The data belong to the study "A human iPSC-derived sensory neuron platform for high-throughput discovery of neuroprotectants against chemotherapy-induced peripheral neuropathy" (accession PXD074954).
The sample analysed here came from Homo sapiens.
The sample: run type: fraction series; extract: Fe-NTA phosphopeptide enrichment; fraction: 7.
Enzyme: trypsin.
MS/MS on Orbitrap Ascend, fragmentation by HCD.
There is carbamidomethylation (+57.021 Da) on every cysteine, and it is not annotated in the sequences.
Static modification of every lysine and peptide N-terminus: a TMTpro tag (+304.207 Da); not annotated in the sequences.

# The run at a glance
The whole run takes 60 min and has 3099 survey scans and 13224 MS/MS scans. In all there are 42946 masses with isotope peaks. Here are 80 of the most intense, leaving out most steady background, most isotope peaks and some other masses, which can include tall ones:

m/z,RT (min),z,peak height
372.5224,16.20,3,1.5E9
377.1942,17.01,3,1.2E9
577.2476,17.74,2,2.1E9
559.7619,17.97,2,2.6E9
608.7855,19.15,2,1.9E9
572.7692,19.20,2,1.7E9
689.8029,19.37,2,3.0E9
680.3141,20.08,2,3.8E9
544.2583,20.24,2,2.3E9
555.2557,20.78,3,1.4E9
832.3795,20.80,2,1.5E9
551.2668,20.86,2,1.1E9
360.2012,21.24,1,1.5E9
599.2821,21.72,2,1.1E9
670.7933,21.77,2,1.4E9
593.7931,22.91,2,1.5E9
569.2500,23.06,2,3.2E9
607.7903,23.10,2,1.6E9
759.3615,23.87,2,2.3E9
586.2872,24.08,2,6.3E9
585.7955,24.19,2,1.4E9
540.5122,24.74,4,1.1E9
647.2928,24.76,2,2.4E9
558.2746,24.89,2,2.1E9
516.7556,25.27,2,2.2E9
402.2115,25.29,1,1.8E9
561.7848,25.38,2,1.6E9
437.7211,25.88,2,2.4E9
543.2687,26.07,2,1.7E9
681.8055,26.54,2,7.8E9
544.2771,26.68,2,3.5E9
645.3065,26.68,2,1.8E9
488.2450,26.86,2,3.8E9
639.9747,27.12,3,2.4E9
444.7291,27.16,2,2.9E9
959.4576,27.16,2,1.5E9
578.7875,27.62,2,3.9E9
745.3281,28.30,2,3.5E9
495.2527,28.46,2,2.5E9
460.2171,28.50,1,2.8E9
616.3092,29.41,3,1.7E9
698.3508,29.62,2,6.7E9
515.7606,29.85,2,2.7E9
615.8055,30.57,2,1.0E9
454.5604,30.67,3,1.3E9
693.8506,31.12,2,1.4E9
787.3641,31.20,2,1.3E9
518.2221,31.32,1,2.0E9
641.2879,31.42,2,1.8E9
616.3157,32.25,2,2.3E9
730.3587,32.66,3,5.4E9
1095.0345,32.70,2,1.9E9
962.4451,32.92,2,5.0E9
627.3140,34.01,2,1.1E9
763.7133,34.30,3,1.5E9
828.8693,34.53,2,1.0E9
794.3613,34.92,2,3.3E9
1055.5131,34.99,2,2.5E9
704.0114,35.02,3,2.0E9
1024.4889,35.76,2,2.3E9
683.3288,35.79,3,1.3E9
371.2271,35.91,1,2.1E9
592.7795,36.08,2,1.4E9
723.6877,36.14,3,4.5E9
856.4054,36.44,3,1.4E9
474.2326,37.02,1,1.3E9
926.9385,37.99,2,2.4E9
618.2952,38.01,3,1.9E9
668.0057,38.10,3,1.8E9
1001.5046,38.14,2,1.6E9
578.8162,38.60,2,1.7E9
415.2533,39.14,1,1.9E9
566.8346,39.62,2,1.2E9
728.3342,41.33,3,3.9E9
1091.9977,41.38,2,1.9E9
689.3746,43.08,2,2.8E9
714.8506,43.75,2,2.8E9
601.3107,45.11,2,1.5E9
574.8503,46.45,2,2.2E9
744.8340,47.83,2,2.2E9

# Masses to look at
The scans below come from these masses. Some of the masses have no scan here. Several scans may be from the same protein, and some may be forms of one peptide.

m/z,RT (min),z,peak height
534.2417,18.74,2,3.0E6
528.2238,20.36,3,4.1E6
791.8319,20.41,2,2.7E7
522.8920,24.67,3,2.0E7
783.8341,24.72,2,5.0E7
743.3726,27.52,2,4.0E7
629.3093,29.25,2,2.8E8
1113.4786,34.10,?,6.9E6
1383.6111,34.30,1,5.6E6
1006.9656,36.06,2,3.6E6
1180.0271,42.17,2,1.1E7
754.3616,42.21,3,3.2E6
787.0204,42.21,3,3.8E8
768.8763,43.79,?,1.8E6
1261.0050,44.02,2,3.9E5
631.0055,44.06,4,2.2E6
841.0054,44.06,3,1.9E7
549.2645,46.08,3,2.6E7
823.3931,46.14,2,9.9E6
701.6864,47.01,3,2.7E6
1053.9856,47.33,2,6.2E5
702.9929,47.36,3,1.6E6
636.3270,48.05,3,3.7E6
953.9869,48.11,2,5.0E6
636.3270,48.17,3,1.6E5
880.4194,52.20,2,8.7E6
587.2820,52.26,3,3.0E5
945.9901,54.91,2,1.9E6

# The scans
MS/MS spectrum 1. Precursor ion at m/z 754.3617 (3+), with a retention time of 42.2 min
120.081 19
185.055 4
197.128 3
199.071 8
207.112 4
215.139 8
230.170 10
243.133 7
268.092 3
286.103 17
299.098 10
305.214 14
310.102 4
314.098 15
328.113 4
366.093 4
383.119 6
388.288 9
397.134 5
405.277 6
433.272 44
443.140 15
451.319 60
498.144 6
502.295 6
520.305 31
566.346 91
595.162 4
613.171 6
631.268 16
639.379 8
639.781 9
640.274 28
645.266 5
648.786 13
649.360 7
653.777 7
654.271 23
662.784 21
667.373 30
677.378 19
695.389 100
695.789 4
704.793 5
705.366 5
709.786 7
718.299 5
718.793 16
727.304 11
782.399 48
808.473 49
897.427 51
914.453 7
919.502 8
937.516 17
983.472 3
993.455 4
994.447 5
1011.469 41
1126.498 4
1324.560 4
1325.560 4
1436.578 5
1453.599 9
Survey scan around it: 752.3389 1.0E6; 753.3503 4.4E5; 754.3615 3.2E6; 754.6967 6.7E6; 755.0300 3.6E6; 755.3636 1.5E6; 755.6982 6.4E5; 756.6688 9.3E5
Interpreted peaks:
| m/z | ion |
|---|---|
| 120.081 | imm. F |
| 185.055 | int DS[Dehydrated] |
| 199.071 | int S[Dehydrated]E |
| 215.139 | int EL-CO |
| 243.133 | int EL |
| 299.098 | int NDS[Dehydrated] |
| 305.214 | tag ion |
| 310.102 | int S[Dehydrated]EE-H2O |
| 314.098 | int DS[Dehydrated]E |
| 328.113 | int S[Dehydrated]EE |
| 405.277 | a1 |
| 433.272 | b1 |
| 443.140 | int DS[Dehydrated]EE |
| 451.319 | y1 |
| 502.295 | b2-H2O |
| 520.305 | b2 |
| 566.346 | y2 |
| 639.379 | a3 |
| 649.360 | b3-H2O |
| 667.373 | b3 |
| 677.378 | y3-H2O |
| 695.389 | y3 |
| 782.399 | b4 |
| 808.473 | y4 |
| 897.427 | b5 |
| 919.502 | y5-H2O |
| 937.516 | y5 |
| 983.472 | a6 |
| 993.455 | b6-H2O |
| 994.447 | b6-NH3 |
| 1011.469 | b6 |
| 1126.498 | b7 |
| 1324.560 | b9 |
| 1325.560 | b9 isotope |
| 1436.578 | b10-NH3 |
| 1453.599 | b10 |
Call: QSFDDNDS[Dehydrated]EELEDK
Estimated confidence: 0.80
Alternative assignments: QSFDDNDSE[Dehydrated]ELEDK - 0.10
The doubt is over which residue is modified.

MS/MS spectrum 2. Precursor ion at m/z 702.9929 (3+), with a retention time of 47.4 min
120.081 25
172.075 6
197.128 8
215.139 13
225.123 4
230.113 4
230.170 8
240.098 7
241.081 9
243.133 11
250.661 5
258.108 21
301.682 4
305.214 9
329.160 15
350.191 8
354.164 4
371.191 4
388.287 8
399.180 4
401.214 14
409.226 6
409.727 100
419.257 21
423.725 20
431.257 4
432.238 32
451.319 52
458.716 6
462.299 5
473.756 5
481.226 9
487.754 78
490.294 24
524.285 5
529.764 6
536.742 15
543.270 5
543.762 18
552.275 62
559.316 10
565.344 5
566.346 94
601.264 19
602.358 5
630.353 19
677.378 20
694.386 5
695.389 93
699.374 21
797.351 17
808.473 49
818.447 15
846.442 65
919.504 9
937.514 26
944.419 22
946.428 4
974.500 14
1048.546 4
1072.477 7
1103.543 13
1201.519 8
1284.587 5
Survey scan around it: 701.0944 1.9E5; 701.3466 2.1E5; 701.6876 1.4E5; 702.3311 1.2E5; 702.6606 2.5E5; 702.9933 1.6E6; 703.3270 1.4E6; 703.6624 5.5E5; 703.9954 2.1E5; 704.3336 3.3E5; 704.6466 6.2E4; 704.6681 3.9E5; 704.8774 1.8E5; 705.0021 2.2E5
Interpreted peaks:
| m/z | ion |
|---|---|
| 120.081 | imm. F |
| 215.139 | int EL-CO |
| 225.123 | int EL-H2O |
| 230.113 | int QE-CO |
| 240.098 | int QE-H2O |
| 243.133 | int EL |
| 258.108 | int QE |
| 305.214 | tag ion |
| 371.191 | int QEL |
| 419.257 | b1 |
| 451.319 | y1 |
| 462.299 | a2 |
| 490.294 | b2 |
| 524.285 | y6-H2O 2+ |
| 559.316 | b3-H3PO4 |
| 566.346 | y2 |
| 630.353 | b4-H3PO4 |
| 677.378 | y3-H2O |
| 695.389 | y3 |
| 797.351 | b5-H3PO4 |
| 808.473 | y4 |
| 919.504 | y5-H2O |
| 937.514 | y5 |
| 944.419 | b6-H3PO4 |
| 1048.546 | y6-NH3 |
| 1072.477 | b7-H3PO4 |
| 1201.519 | b8-H3PO4 |
Call: NAS[Phospho]AS[Phospho]FQELEDK
Estimated confidence: 0.99
Alternative assignments: nothing close

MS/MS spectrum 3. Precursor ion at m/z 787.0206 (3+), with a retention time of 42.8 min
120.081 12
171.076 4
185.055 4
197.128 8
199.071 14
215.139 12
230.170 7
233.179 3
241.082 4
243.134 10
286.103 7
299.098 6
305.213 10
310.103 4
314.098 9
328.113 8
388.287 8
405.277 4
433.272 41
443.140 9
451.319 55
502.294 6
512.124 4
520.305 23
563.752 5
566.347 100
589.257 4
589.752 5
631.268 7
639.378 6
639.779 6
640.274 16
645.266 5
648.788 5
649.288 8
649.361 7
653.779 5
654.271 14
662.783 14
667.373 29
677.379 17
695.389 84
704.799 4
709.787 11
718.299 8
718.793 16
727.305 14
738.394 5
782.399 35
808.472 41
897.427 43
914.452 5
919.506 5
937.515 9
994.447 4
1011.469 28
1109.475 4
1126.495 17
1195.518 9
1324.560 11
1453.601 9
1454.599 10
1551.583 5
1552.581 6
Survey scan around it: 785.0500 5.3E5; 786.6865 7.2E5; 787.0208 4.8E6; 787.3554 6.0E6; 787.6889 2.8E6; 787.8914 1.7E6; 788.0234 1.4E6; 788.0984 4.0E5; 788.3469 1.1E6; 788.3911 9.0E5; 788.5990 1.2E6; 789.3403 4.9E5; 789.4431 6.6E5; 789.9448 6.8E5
Interpreted peaks:
| m/z | ion |
|---|---|
| 120.081 | imm. F |
| 215.139 | int EL-CO |
| 243.134 | int EL |
| 305.213 | tag ion |
| 405.277 | a1 |
| 433.272 | b1 |
| 451.319 | y1 |
| 502.294 | b2-H2O |
| 520.305 | b2 |
| 566.347 | y2 |
| 639.378 | a3 |
| 649.361 | b3-H2O |
| 667.373 | b3 |
| 677.379 | y3-H2O |
| 695.389 | y3 |
| 782.399 | b4 |
| 808.472 | y4 |
| 897.427 | b5 |
| 919.506 | y5-H2O |
| 937.515 | y5 |
| 994.447 | b6-NH3 |
| 1011.469 | b6 |
| 1109.475 | b7-NH3 |
| 1126.495 | b7 |
| 1195.518 | b8-H3PO4 |
| 1324.560 | b9-H3PO4 |
| 1453.601 | b10-H3PO4 |
| 1454.599 | b10-H3PO4 isotope |
| 1551.583 | b10 |
| 1552.581 | b10 isotope |
Call: QSFDDNDS[Phospho]EELEDK
Estimated confidence: 0.99
Alternative assignments: nothing close

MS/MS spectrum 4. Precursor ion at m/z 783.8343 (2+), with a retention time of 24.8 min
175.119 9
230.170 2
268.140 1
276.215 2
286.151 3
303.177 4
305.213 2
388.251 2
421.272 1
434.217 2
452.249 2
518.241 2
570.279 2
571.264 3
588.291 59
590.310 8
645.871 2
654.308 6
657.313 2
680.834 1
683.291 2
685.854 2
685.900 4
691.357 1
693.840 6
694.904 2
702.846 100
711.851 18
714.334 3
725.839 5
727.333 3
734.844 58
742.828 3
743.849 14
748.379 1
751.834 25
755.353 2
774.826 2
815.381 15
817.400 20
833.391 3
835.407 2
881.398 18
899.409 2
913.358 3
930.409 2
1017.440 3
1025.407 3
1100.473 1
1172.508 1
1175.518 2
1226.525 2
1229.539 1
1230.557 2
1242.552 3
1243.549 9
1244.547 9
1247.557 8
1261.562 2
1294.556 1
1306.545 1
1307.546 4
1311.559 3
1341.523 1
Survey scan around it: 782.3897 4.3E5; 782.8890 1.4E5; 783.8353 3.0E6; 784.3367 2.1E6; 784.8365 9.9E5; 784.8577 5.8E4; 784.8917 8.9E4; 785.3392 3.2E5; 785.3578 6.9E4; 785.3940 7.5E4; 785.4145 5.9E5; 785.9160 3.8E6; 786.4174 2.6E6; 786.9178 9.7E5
Interpreted peaks:
| m/z | ion |
|---|---|
| 175.119 | y1 |
| 286.151 | y2-NH3 |
| 303.177 | y2 |
| 305.213 | tag ion |
| 434.217 | y3 |
| 452.249 | b1 |
| 571.264 | y5-NH3 |
| 588.291 | y5 |
| 590.310 | b3-CH4SO |
| 654.308 | b3 |
| 657.313 | y6-H3PO4 |
| 691.357 | b4-CH4SO |
| 714.334 | y7-H3PO4 |
| 734.844 | precursor-H3PO4 2+ |
| 748.379 | b5-CH4SO |
| 751.834 | precursor-CH4SO 2+ |
| 755.353 | b4 |
| 774.826 | precursor-H2O 2+ |
| 815.381 | y8-H3PO4 |
| 881.398 | b6-H3PO4 |
| 913.358 | y8 |
| 930.409 | y9-H3PO4 |
| 1017.440 | y10-H3PO4 |
Call: M[Oxidation]SDTGS[Phospho]PGMQR
Estimated confidence: 0.99
Alternative assignments: nothing close

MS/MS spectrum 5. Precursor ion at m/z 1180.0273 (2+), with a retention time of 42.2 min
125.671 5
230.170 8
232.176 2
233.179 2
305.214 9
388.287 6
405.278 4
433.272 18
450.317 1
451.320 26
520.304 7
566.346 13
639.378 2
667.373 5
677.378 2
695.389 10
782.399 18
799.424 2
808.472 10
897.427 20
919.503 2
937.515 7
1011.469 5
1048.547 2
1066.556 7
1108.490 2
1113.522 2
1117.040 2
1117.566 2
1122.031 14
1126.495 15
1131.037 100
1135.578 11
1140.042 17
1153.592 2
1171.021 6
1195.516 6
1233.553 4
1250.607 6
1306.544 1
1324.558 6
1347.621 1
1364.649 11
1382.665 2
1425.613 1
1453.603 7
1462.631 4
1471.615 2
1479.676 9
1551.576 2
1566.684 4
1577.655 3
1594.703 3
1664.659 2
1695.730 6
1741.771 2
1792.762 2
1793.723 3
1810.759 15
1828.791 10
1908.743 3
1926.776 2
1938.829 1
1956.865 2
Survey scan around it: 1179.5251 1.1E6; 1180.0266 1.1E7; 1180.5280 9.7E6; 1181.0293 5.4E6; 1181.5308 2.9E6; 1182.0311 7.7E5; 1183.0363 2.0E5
The same neutral mass as scan 3, in a different charge state. Recurring here: that scan's b6, b7, b10, y1, y2, y3, y4 and y5.
Interpreted peaks:
| m/z | ion |
|---|---|
| 305.214 | tag ion |
| 405.278 | a1 |
| 433.272 | b1 |
| 451.320 | y1 |
| 520.304 | b2 |
| 566.346 | y2 |
| 639.378 | a3 |
| 667.373 | b3 |
| 677.378 | y3-H2O |
| 695.389 | y3 |
| 782.399 | b4 |
| 808.472 | y4 |
| 897.427 | b5 |
| 919.503 | y5-H2O |
| 937.515 | y5 |
| 1011.469 | b6 |
| 1048.547 | y6-H2O |
| 1066.556 | y6 |
| 1108.490 | b7-H2O |
| 1126.495 | b7 |
| 1131.037 | precursor-H3PO4 2+ |
| 1135.578 | y7-H3PO4 |
| 1171.021 | precursor-H2O 2+ |
| 1195.516 | b8-H3PO4 |
| 1233.553 | y7 |
| 1250.607 | y8-H3PO4 |
| 1324.558 | b9-H3PO4 |
| 1364.649 | y9-H3PO4 |
| 1453.603 | b10-H3PO4 |
| 1462.631 | y9 |
| 1479.676 | y10-H3PO4 |
| 1551.576 | b10 |
| 1566.684 | b11-H3PO4 |
| 1577.655 | y10 |
| 1594.703 | y11-H3PO4 |
| 1664.659 | b11 |
| 1695.730 | b12-H3PO4 |
| 1741.771 | y12-H3PO4 |
| 1810.759 | b13-H3PO4 |
| 1828.791 | y13-H3PO4 |
| 1908.743 | b13 |
| 1926.776 | y13 |
Call: QSFDDNDS[Phospho]EELEDK
Estimated confidence: 0.99
Alternative assignments: nothing close

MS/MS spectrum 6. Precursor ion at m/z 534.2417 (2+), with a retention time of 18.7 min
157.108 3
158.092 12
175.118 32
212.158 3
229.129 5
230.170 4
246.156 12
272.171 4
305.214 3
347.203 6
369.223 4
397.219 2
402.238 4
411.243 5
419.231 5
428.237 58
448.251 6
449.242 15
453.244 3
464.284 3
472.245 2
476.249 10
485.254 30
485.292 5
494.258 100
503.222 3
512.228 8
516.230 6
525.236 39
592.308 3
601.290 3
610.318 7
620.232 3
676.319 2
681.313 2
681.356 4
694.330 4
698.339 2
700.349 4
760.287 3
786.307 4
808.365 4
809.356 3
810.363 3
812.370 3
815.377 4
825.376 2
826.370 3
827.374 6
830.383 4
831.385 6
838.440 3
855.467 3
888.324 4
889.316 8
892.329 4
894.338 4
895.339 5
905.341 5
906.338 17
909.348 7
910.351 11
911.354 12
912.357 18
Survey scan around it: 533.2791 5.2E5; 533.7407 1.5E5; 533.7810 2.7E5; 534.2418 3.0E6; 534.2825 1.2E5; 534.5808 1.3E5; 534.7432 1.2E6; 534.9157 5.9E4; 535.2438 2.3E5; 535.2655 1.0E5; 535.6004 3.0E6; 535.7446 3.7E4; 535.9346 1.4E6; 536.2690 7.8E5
Interpreted peaks: none made
Call: unassigned

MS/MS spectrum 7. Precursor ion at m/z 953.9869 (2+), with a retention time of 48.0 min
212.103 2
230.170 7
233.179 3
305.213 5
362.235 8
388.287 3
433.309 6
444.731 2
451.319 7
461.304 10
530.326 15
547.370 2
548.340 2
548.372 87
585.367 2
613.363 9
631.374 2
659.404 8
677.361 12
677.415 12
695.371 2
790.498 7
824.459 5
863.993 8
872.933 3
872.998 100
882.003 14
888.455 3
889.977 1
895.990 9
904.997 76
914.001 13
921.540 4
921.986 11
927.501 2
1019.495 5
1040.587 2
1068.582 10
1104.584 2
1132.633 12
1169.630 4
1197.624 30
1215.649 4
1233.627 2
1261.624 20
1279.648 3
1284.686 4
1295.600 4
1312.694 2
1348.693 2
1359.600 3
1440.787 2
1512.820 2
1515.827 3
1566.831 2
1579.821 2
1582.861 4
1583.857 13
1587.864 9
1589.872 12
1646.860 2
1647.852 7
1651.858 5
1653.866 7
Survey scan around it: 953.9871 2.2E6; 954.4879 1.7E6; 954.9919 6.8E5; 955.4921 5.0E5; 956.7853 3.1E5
Interpreted peaks:
| m/z | ion |
|---|---|
| 212.103 | int PN |
| 305.213 | tag ion |
| 362.235 | b1 |
| 433.309 | a2 |
| 451.319 | y1 |
| 461.304 | b2 |
| 530.326 | b3-H3PO4 |
| 548.372 | y2 |
| 659.404 | y3-H2O |
| 677.361 | b4-H3PO4 |
| 677.415 | y3 |
| 790.498 | y4 |
| 888.455 | b6-H3PO4 |
| 904.997 | precursor-H3PO4 2+ |
| 921.540 | y5 |
| 921.986 | precursor-CH4SO 2+ |
| 1019.495 | b7-H3PO4 |
| 1132.633 | y7 |
| 1261.624 | b9-H3PO4 |
| 1295.600 | b9-CH4SO |
| 1348.693 | y9-H3PO4 |
| 1359.600 | b9 |
Call: GVS[Phospho]M[Oxidation]PNMLEPK
Estimated confidence: 0.99
Alternative assignments: nothing close

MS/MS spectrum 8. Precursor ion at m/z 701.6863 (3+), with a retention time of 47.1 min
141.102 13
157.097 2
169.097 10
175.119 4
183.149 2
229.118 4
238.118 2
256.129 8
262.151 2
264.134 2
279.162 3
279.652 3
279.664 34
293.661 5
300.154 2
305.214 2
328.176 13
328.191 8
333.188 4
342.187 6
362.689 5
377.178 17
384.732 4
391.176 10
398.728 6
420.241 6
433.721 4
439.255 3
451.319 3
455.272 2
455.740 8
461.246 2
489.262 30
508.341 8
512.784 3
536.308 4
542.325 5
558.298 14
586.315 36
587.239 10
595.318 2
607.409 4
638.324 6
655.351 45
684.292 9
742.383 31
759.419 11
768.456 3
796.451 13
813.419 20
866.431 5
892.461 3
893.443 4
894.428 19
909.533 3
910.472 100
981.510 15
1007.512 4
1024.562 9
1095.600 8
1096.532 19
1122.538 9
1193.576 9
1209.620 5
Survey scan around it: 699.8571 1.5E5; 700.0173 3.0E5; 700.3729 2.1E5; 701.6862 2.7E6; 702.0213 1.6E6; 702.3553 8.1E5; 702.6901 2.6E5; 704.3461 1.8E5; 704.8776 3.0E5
Interpreted peaks:
| m/z | ion |
|---|---|
| 141.102 | int AP-CO |
| 169.097 | int AP |
| 175.119 | y1 |
| 229.118 | int LD |
| 238.118 | int PAS-H2O |
| 256.129 | int PAS |
| 262.151 | y2 |
| 279.652 | y5 2+ |
| 300.154 | int LDA |
| 305.214 | tag ion |
| 328.176 | y6 2+ |
| 333.188 | y3 |
| 362.689 | y7-H2O 2+ |
| 420.241 | b1 |
| 439.255 | int PLLD |
| 455.740 | y9 2+ |
| 461.246 | y4 |
| 489.262 | b2-H3PO4 |
| 536.308 | int PPLLD |
| 558.298 | y5 |
| 586.315 | b3-H3PO4 |
| 587.239 | b2 |
| 638.324 | y6-NH3 |
| 655.351 | y6 |
| 684.292 | b3 |
| 742.383 | y7 |
| 796.451 | b5-H3PO4 |
| 813.419 | y8 |
| 866.431 | a5 |
| 892.461 | y9-H2O |
| 893.443 | y9-NH3 |
| 894.428 | b5 |
| 909.533 | b6-H3PO4 |
| 910.472 | y9 |
| 981.510 | y10 |
| 1007.512 | b6 |
| 1024.562 | b7-H3PO4 |
| 1095.600 | b8-H3PO4 |
| 1096.532 | y11 |
| 1122.538 | b7 |
| 1193.576 | b8 |
| 1209.620 | y12 |
Call: DS[Phospho]PPLLDAPASPPQASR
Estimated confidence: 0.99
Alternative assignments: nothing close

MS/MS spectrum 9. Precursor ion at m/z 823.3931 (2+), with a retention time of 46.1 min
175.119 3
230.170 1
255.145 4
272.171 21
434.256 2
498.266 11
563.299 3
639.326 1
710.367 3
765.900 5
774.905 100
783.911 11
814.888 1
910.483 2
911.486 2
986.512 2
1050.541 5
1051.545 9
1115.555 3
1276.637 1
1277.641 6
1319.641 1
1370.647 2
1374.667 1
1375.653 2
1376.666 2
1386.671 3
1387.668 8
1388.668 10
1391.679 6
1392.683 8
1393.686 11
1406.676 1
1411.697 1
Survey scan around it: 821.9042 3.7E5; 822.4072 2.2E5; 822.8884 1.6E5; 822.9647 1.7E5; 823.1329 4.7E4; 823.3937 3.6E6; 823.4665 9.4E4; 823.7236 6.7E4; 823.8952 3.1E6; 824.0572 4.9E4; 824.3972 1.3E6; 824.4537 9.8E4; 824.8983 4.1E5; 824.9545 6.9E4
Interpreted peaks:
| m/z | ion |
|---|---|
| 175.119 | y1 |
| 255.145 | y2-NH3 |
| 272.171 | y2 |
| 434.256 | b1 |
| 498.266 | y4 |
| 563.299 | b2 |
| 710.367 | b3 |
| 910.483 | b5 |
| 1050.541 | b7-H3PO4 |
| 1276.637 | b9-H3PO4 |
Call: EEFLSAS[Phospho]PEPR
Estimated confidence: 0.98
Alternative assignments: nothing close

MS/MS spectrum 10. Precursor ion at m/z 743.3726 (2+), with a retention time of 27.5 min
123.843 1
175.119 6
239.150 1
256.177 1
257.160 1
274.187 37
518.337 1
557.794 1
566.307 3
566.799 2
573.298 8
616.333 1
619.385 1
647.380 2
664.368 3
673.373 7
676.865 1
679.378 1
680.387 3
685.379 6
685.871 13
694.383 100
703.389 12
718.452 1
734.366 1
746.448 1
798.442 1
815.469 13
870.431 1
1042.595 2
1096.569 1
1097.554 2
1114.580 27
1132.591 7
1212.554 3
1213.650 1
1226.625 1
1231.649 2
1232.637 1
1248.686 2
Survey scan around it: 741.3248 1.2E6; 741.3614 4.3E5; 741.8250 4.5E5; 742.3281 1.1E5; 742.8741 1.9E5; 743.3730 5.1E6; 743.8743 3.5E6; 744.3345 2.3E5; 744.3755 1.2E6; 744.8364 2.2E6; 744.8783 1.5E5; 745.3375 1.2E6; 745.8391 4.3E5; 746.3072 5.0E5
Interpreted peaks:
| m/z | ion |
|---|---|
| 175.119 | y1 |
| 256.177 | y2-H2O |
| 257.160 | y2-NH3 |
| 274.187 | y2 |
| 518.337 | b2 |
| 557.794 | b8-H3PO4 2+ |
| 573.298 | y5 |
| 619.385 | a3 |
| 647.380 | b3 |
| 694.383 | precursor-H3PO4 2+ |
| 718.452 | a4 |
| 734.366 | precursor-H2O 2+ |
| 746.448 | b4 |
| 815.469 | b5-H3PO4 |
| 870.431 | y8-H3PO4 |
| 1114.580 | b8-H3PO4 |
| 1212.554 | b8 |
| 1213.650 | b9-H3PO4 |
Call: GREVS[Phospho]PSDVR
Estimated confidence: 0.99
Alternative assignments: nothing close

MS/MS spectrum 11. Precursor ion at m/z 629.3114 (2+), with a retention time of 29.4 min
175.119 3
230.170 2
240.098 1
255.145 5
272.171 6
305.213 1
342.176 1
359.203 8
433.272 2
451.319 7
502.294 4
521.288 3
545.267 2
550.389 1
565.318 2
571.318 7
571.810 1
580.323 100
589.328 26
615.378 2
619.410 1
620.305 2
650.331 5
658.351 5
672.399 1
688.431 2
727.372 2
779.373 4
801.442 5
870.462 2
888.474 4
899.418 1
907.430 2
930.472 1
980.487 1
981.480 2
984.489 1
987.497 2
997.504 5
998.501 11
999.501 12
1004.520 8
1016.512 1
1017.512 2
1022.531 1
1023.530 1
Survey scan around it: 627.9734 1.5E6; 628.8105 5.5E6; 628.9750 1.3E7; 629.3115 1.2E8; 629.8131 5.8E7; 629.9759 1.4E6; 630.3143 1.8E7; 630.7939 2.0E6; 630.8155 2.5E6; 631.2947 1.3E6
Interpreted peaks:
| m/z | ion |
|---|---|
| 175.119 | y1 |
| 255.145 | y2-NH3 |
| 272.171 | y2 |
| 305.213 | tag ion |
| 342.176 | y3-NH3 |
| 359.203 | y3 |
| 433.272 | b1 |
| 502.294 | b2-H3PO4 |
| 545.267 | y5 |
| 580.323 | precursor-H3PO4 2+ |
| 615.378 | b3-H3PO4 |
| 620.305 | precursor-H2O 2+ |
| 658.351 | y6 |
| 672.399 | b4-H3PO4 |
| 727.372 | y7-H3PO4 |
| 801.442 | b5-H3PO4 |
| 888.474 | b6-H3PO4 |
| 899.418 | b5 |
Call: QS[Phospho]LGESPR
Estimated confidence: 0.99
Alternative assignments: nothing close

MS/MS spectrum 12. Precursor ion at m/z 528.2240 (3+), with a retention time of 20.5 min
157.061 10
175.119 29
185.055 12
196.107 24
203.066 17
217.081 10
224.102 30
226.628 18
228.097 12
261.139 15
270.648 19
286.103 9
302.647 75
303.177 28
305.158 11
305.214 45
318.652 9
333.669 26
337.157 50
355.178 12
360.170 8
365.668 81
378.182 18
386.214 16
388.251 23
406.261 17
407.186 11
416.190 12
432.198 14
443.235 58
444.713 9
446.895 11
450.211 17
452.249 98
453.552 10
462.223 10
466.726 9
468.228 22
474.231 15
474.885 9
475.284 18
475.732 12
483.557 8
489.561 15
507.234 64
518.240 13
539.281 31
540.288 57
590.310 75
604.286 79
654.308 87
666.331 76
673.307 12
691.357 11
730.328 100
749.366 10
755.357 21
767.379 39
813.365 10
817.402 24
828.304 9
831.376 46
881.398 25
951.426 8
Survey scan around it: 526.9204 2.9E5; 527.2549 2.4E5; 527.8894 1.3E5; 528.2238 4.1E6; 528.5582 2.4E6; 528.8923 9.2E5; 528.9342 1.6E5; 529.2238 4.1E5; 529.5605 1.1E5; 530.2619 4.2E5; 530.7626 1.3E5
Compared with scan 4, this peptide measures about 16.00 Da heavier. Shared peaks include that scan's b1, b3, b4, y1 and y2. Moved by the same mass: that scan's y3 to 450.211, y5 to 604.286.
Interpreted peaks:
| m/z | ion |
|---|---|
| 175.119 | y1 |
| 185.055 | int SD-H2O |
| 203.066 | int SD |
| 217.081 | int DT |
| 270.648 | y5-CH4SO 2+ |
| 302.647 | y5 2+ |
| 303.177 | y2 |
| 305.214 | tag ion |
| 337.157 | y6-H3PO4 2+ |
| 365.668 | y7-H3PO4 2+ |
| 386.214 | y3-CH4SO |
| 416.190 | y8-H3PO4 2+ |
| 432.198 | y3-H2O |
| 443.235 | y4-CH4SO |
| 450.211 | y3 |
| 452.249 | b1 |
| 475.284 | b2-CH4SO |
| 507.234 | y4 |
| 539.281 | b2 |
| 540.288 | y5-CH4SO |
| 590.310 | b3-CH4SO |
| 604.286 | y5 |
| 654.308 | b3 |
| 673.307 | y6-H3PO4 |
| 691.357 | b4-CH4SO |
| 730.328 | y7-H3PO4 |
| 755.357 | b4 |
| 828.304 | y7 |
| 831.376 | y8-H3PO4 |
| 881.398 | b6-H3PO4 |
Call: M[Oxidation]SDTGS[Phospho]PGM[Oxidation]QR
Estimated confidence: 0.99
Alternative assignments: nothing close

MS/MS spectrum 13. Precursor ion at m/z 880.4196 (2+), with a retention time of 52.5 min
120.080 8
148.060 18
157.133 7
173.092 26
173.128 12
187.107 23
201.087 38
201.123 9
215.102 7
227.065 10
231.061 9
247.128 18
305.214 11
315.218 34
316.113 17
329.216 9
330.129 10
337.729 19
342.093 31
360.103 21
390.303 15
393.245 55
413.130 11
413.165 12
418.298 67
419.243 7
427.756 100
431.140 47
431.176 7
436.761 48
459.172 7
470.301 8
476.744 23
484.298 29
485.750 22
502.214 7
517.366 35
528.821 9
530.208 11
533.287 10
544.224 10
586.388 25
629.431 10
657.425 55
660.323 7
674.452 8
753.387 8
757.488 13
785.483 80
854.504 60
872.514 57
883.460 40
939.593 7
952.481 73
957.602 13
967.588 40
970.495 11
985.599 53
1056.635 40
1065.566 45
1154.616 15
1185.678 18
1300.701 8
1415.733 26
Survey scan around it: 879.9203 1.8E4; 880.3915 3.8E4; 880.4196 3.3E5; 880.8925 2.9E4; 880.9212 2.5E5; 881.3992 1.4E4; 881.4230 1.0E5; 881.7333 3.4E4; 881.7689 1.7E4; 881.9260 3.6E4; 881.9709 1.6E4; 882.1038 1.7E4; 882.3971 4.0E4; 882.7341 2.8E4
Interpreted peaks:
| m/z | ion |
|---|---|
| 148.060 | y1 |
| 173.092 | int AE-CO |
| 173.128 | int SL-CO |
| 187.107 | int DV-CO |
| 201.087 | int AE |
| 201.123 | int SL |
| 215.102 | int DV |
| 231.061 | int DD |
| 247.128 | y2 |
| 305.214 | tag ion |
| 316.113 | int AED |
| 330.129 | int DDV |
| 342.093 | int EDD-H2O |
| 360.103 | int EDD |
| 390.303 | a1 |
| 418.298 | b1 |
| 431.140 | int AEDD |
| 459.172 | y4-H2O |
| 517.366 | b2 |
| 586.388 | b3-H3PO4 |
| 657.425 | b4-H3PO4 |
| 785.483 | b5-H3PO4 |
| 872.514 | b6-H3PO4 |
| 883.460 | b5 |
| 952.481 | b6-H2O |
| 970.495 | b6 |
| 985.599 | b7-H3PO4 |
| 1056.635 | b8-H3PO4 |
| 1065.566 | b7-H2O |
| 1154.616 | b8 |
| 1185.678 | b9-H3PO4 |
| 1300.701 | b10-H3PO4 |
| 1415.733 | b11-H3PO4 |
Call: IVS[Phospho]AQSLAEDDVE
Estimated confidence: 0.99
Alternative assignments: nothing close

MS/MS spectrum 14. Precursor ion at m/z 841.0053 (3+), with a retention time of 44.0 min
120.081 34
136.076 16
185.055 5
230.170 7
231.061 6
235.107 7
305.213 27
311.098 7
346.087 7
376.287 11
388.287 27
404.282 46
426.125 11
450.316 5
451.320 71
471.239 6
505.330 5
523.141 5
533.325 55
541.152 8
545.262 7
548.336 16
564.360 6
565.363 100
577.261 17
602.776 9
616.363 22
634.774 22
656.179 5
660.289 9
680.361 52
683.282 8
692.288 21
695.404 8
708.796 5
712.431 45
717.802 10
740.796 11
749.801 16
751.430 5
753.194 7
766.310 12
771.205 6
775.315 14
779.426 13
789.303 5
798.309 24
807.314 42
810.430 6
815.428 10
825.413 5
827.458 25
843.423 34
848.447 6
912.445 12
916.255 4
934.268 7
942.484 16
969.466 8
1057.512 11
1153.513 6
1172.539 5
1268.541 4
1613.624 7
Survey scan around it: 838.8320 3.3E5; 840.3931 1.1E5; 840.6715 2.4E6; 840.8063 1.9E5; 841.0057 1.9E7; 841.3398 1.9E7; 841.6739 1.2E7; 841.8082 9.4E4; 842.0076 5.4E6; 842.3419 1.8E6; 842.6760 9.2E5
Interpreted peaks:
| m/z | ion |
|---|---|
| 120.081 | imm. F |
| 136.076 | imm. Y |
| 231.061 | int DD |
| 305.213 | tag ion |
| 346.087 | int DDD |
| 376.287 | a1 |
| 404.282 | b1 |
| 451.320 | y1 |
| 505.330 | a2 |
| 533.325 | b2 |
| 548.336 | y2-NH3 |
| 565.363 | y2 |
| 616.363 | b3-CH4SO |
| 680.361 | b3 |
| 695.404 | y3-NH3 |
| 712.431 | y3 |
| 779.426 | b4-CH4SO |
| 810.430 | y4-NH3 |
| 815.428 | a4 |
| 825.413 | b4-H2O |
| 827.458 | y4 |
| 843.423 | b4 |
| 912.445 | b5-H3PO4 |
| 942.484 | y5 |
| 969.466 | b6-H3PO4 |
| 1057.512 | y6 |
| 1172.539 | y7 |
Call: VEM[Oxidation]YS[Phospho]GS[Phospho]DDDDDFNK
Estimated confidence: 0.99
Alternative assignments: nothing close

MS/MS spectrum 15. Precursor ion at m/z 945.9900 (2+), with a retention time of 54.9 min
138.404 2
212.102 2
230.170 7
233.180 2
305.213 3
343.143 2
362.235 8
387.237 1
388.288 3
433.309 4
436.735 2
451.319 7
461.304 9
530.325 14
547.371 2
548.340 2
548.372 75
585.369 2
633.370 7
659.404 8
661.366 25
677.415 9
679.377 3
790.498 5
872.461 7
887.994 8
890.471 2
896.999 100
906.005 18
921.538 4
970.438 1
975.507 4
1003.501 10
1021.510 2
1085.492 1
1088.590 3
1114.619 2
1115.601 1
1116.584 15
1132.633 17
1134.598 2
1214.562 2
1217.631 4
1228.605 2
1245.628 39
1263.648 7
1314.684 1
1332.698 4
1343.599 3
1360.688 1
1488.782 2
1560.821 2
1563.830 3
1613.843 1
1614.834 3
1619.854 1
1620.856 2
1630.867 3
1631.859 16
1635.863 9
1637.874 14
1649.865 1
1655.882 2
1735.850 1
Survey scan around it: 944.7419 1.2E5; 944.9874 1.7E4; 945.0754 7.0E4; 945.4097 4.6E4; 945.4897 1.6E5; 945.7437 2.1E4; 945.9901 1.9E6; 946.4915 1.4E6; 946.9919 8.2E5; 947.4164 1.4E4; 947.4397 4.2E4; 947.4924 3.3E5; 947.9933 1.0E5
Against scan 7, the neutral mass is about 15.99 Da lighter. Shared peaks include that scan's b1, b2, y1, y2, y3, y4, y5 and y7. Moved by the same mass: scan 7's b9 to 1343.599.
Interpreted peaks:
| m/z | ion |
|---|---|
| 212.102 | int PN |
| 305.213 | tag ion |
| 343.143 | int MPN |
| 362.235 | b1 |
| 433.309 | a2 |
| 451.319 | y1 |
| 461.304 | b2 |
| 530.325 | b3-H3PO4 |
| 548.372 | y2 |
| 659.404 | y3-H2O |
| 661.366 | b4-H3PO4 |
| 677.415 | y3 |
| 790.498 | y4 |
| 872.461 | b6-H3PO4 |
| 896.999 | precursor-H3PO4 2+ |
| 921.538 | y5 |
| 970.438 | b6 |
| 1003.501 | b7-H3PO4 |
| 1114.619 | y7-H2O |
| 1115.601 | y7-NH3 |
| 1116.584 | b8-H3PO4 |
| 1132.633 | y7 |
| 1214.562 | b8 |
| 1245.628 | b9-H3PO4 |
| 1332.698 | y9-H3PO4 |
| 1343.599 | b9 |
Call: GVS[Phospho]MPNMLEPK
Estimated confidence: 0.99
Alternative assignments: nothing close

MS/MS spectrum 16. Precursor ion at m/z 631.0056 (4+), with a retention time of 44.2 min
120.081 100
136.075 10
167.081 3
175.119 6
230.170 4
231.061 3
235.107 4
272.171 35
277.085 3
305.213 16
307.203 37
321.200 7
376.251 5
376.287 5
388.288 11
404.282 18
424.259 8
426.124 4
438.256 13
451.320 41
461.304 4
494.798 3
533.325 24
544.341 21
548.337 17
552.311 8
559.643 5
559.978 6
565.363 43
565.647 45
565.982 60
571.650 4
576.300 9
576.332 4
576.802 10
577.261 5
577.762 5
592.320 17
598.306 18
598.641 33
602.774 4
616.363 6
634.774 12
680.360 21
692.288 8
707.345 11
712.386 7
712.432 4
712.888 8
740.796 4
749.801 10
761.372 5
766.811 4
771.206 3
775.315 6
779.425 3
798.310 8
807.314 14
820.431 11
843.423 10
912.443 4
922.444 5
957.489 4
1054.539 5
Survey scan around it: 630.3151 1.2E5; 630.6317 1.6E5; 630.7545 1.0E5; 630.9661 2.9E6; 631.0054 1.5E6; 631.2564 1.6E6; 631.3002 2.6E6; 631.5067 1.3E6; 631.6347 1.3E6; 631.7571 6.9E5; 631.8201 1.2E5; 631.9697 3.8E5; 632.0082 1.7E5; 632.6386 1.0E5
The same neutral mass as scan 14, in a different charge state and at about the same time. Shared peaks include that scan's b1, b2, b3, b4, y1, y2 and y3.
Interpreted peaks:
| m/z | ion |
|---|---|
| 120.081 | imm. F |
| 136.075 | imm. Y |
| 305.213 | tag ion |
| 376.287 | a1 |
| 404.282 | b1 |
| 451.320 | y1 |
| 533.325 | b2 |
| 548.337 | y2-NH3 |
| 565.363 | y2 |
| 577.762 | y7-H2O 2+ |
| 616.363 | b3-CH4SO |
| 680.360 | b3 |
| 712.432 | y3 |
| 779.425 | b4-CH4SO |
| 843.423 | b4 |
| 912.443 | b5-H3PO4 |
Call: VEM[Oxidation]YS[Phospho]GS[Phospho]DDDDDFNK
Estimated confidence: 0.98
Alternative assignments: nothing close

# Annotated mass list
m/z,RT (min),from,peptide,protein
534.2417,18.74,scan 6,unassigned,-
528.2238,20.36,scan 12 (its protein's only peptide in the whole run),M[Oxidation]SDTGS[Phospho]PGM[Oxidation]QR,KIF1B (rests on one peptide)
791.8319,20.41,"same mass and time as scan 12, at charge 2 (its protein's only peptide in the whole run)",M[Oxidation]SDTGS[Phospho]PGM[Oxidation]QR,KIF1B (rests on one peptide)
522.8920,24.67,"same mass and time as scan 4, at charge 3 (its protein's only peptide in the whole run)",M[Oxidation]SDTGS[Phospho]PGMQR,KIF1B (rests on one peptide)
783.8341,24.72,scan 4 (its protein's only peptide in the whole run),M[Oxidation]SDTGS[Phospho]PGMQR,KIF1B (rests on one peptide)
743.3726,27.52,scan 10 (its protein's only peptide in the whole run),GREVS[Phospho]PSDVR,AHCTF1 (rests on one peptide)
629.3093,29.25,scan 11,QS[Phospho]LGESPR,ABLIM1
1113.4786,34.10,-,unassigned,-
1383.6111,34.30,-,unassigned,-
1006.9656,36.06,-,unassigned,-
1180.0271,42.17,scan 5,QSFDDNDS[Phospho]EELEDK,EIF5B
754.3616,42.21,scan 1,QSFDDNDS[Dehydrated]EELEDK (site uncertain),EIF5B
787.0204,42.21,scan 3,QSFDDNDS[Phospho]EELEDK,EIF5B
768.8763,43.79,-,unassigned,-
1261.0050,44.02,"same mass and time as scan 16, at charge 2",VEM[Oxidation]YS[Phospho]GS[Phospho]DDDDDFNK,EIF5B
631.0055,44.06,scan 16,VEM[Oxidation]YS[Phospho]GS[Phospho]DDDDDFNK,EIF5B
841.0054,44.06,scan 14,VEM[Oxidation]YS[Phospho]GS[Phospho]DDDDDFNK,EIF5B
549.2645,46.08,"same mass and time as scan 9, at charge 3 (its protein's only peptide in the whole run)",EEFLSAS[Phospho]PEPR,ANKRD6 (rests on one peptide)
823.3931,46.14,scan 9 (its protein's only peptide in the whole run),EEFLSAS[Phospho]PEPR,ANKRD6 (rests on one peptide)
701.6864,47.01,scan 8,DS[Phospho]PPLLDAPASPPQASR,PITPNM3
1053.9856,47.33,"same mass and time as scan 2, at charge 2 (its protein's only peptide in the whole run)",NAS[Phospho]AS[Phospho]FQELEDK,DNAJC2 (rests on one peptide)
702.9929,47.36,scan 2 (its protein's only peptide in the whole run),NAS[Phospho]AS[Phospho]FQELEDK,DNAJC2 (rests on one peptide)
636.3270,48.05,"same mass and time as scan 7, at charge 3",GVS[Phospho]M[Oxidation]PNMLEPK,ABLIM1
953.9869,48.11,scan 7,GVS[Phospho]M[Oxidation]PNMLEPK,ABLIM1
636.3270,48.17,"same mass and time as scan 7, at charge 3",GVS[Phospho]M[Oxidation]PNMLEPK,ABLIM1
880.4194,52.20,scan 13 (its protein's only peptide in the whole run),IVS[Phospho]AQSLAEDDVE,TOMM20 (rests on one peptide)
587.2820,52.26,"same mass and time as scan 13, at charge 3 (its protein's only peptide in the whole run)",IVS[Phospho]AQSLAEDDVE,TOMM20 (rests on one peptide)
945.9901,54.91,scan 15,GVS[Phospho]MPNMLEPK,ABLIM1

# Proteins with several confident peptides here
- Scans 1, 3, 5, 14 and 16: 2 peptides of Eukaryotic translation initiation factor 5B (EIF5B, O60841). These scans cover residues 106-119 and 131-145 of its 1220 residues.
- Scans 7, 11 and 15: 2 peptides of Actin-binding LIM protein 1 (ABLIM1, O14639). These scans cover residues 421-428 and 704-714 of its 778 residues.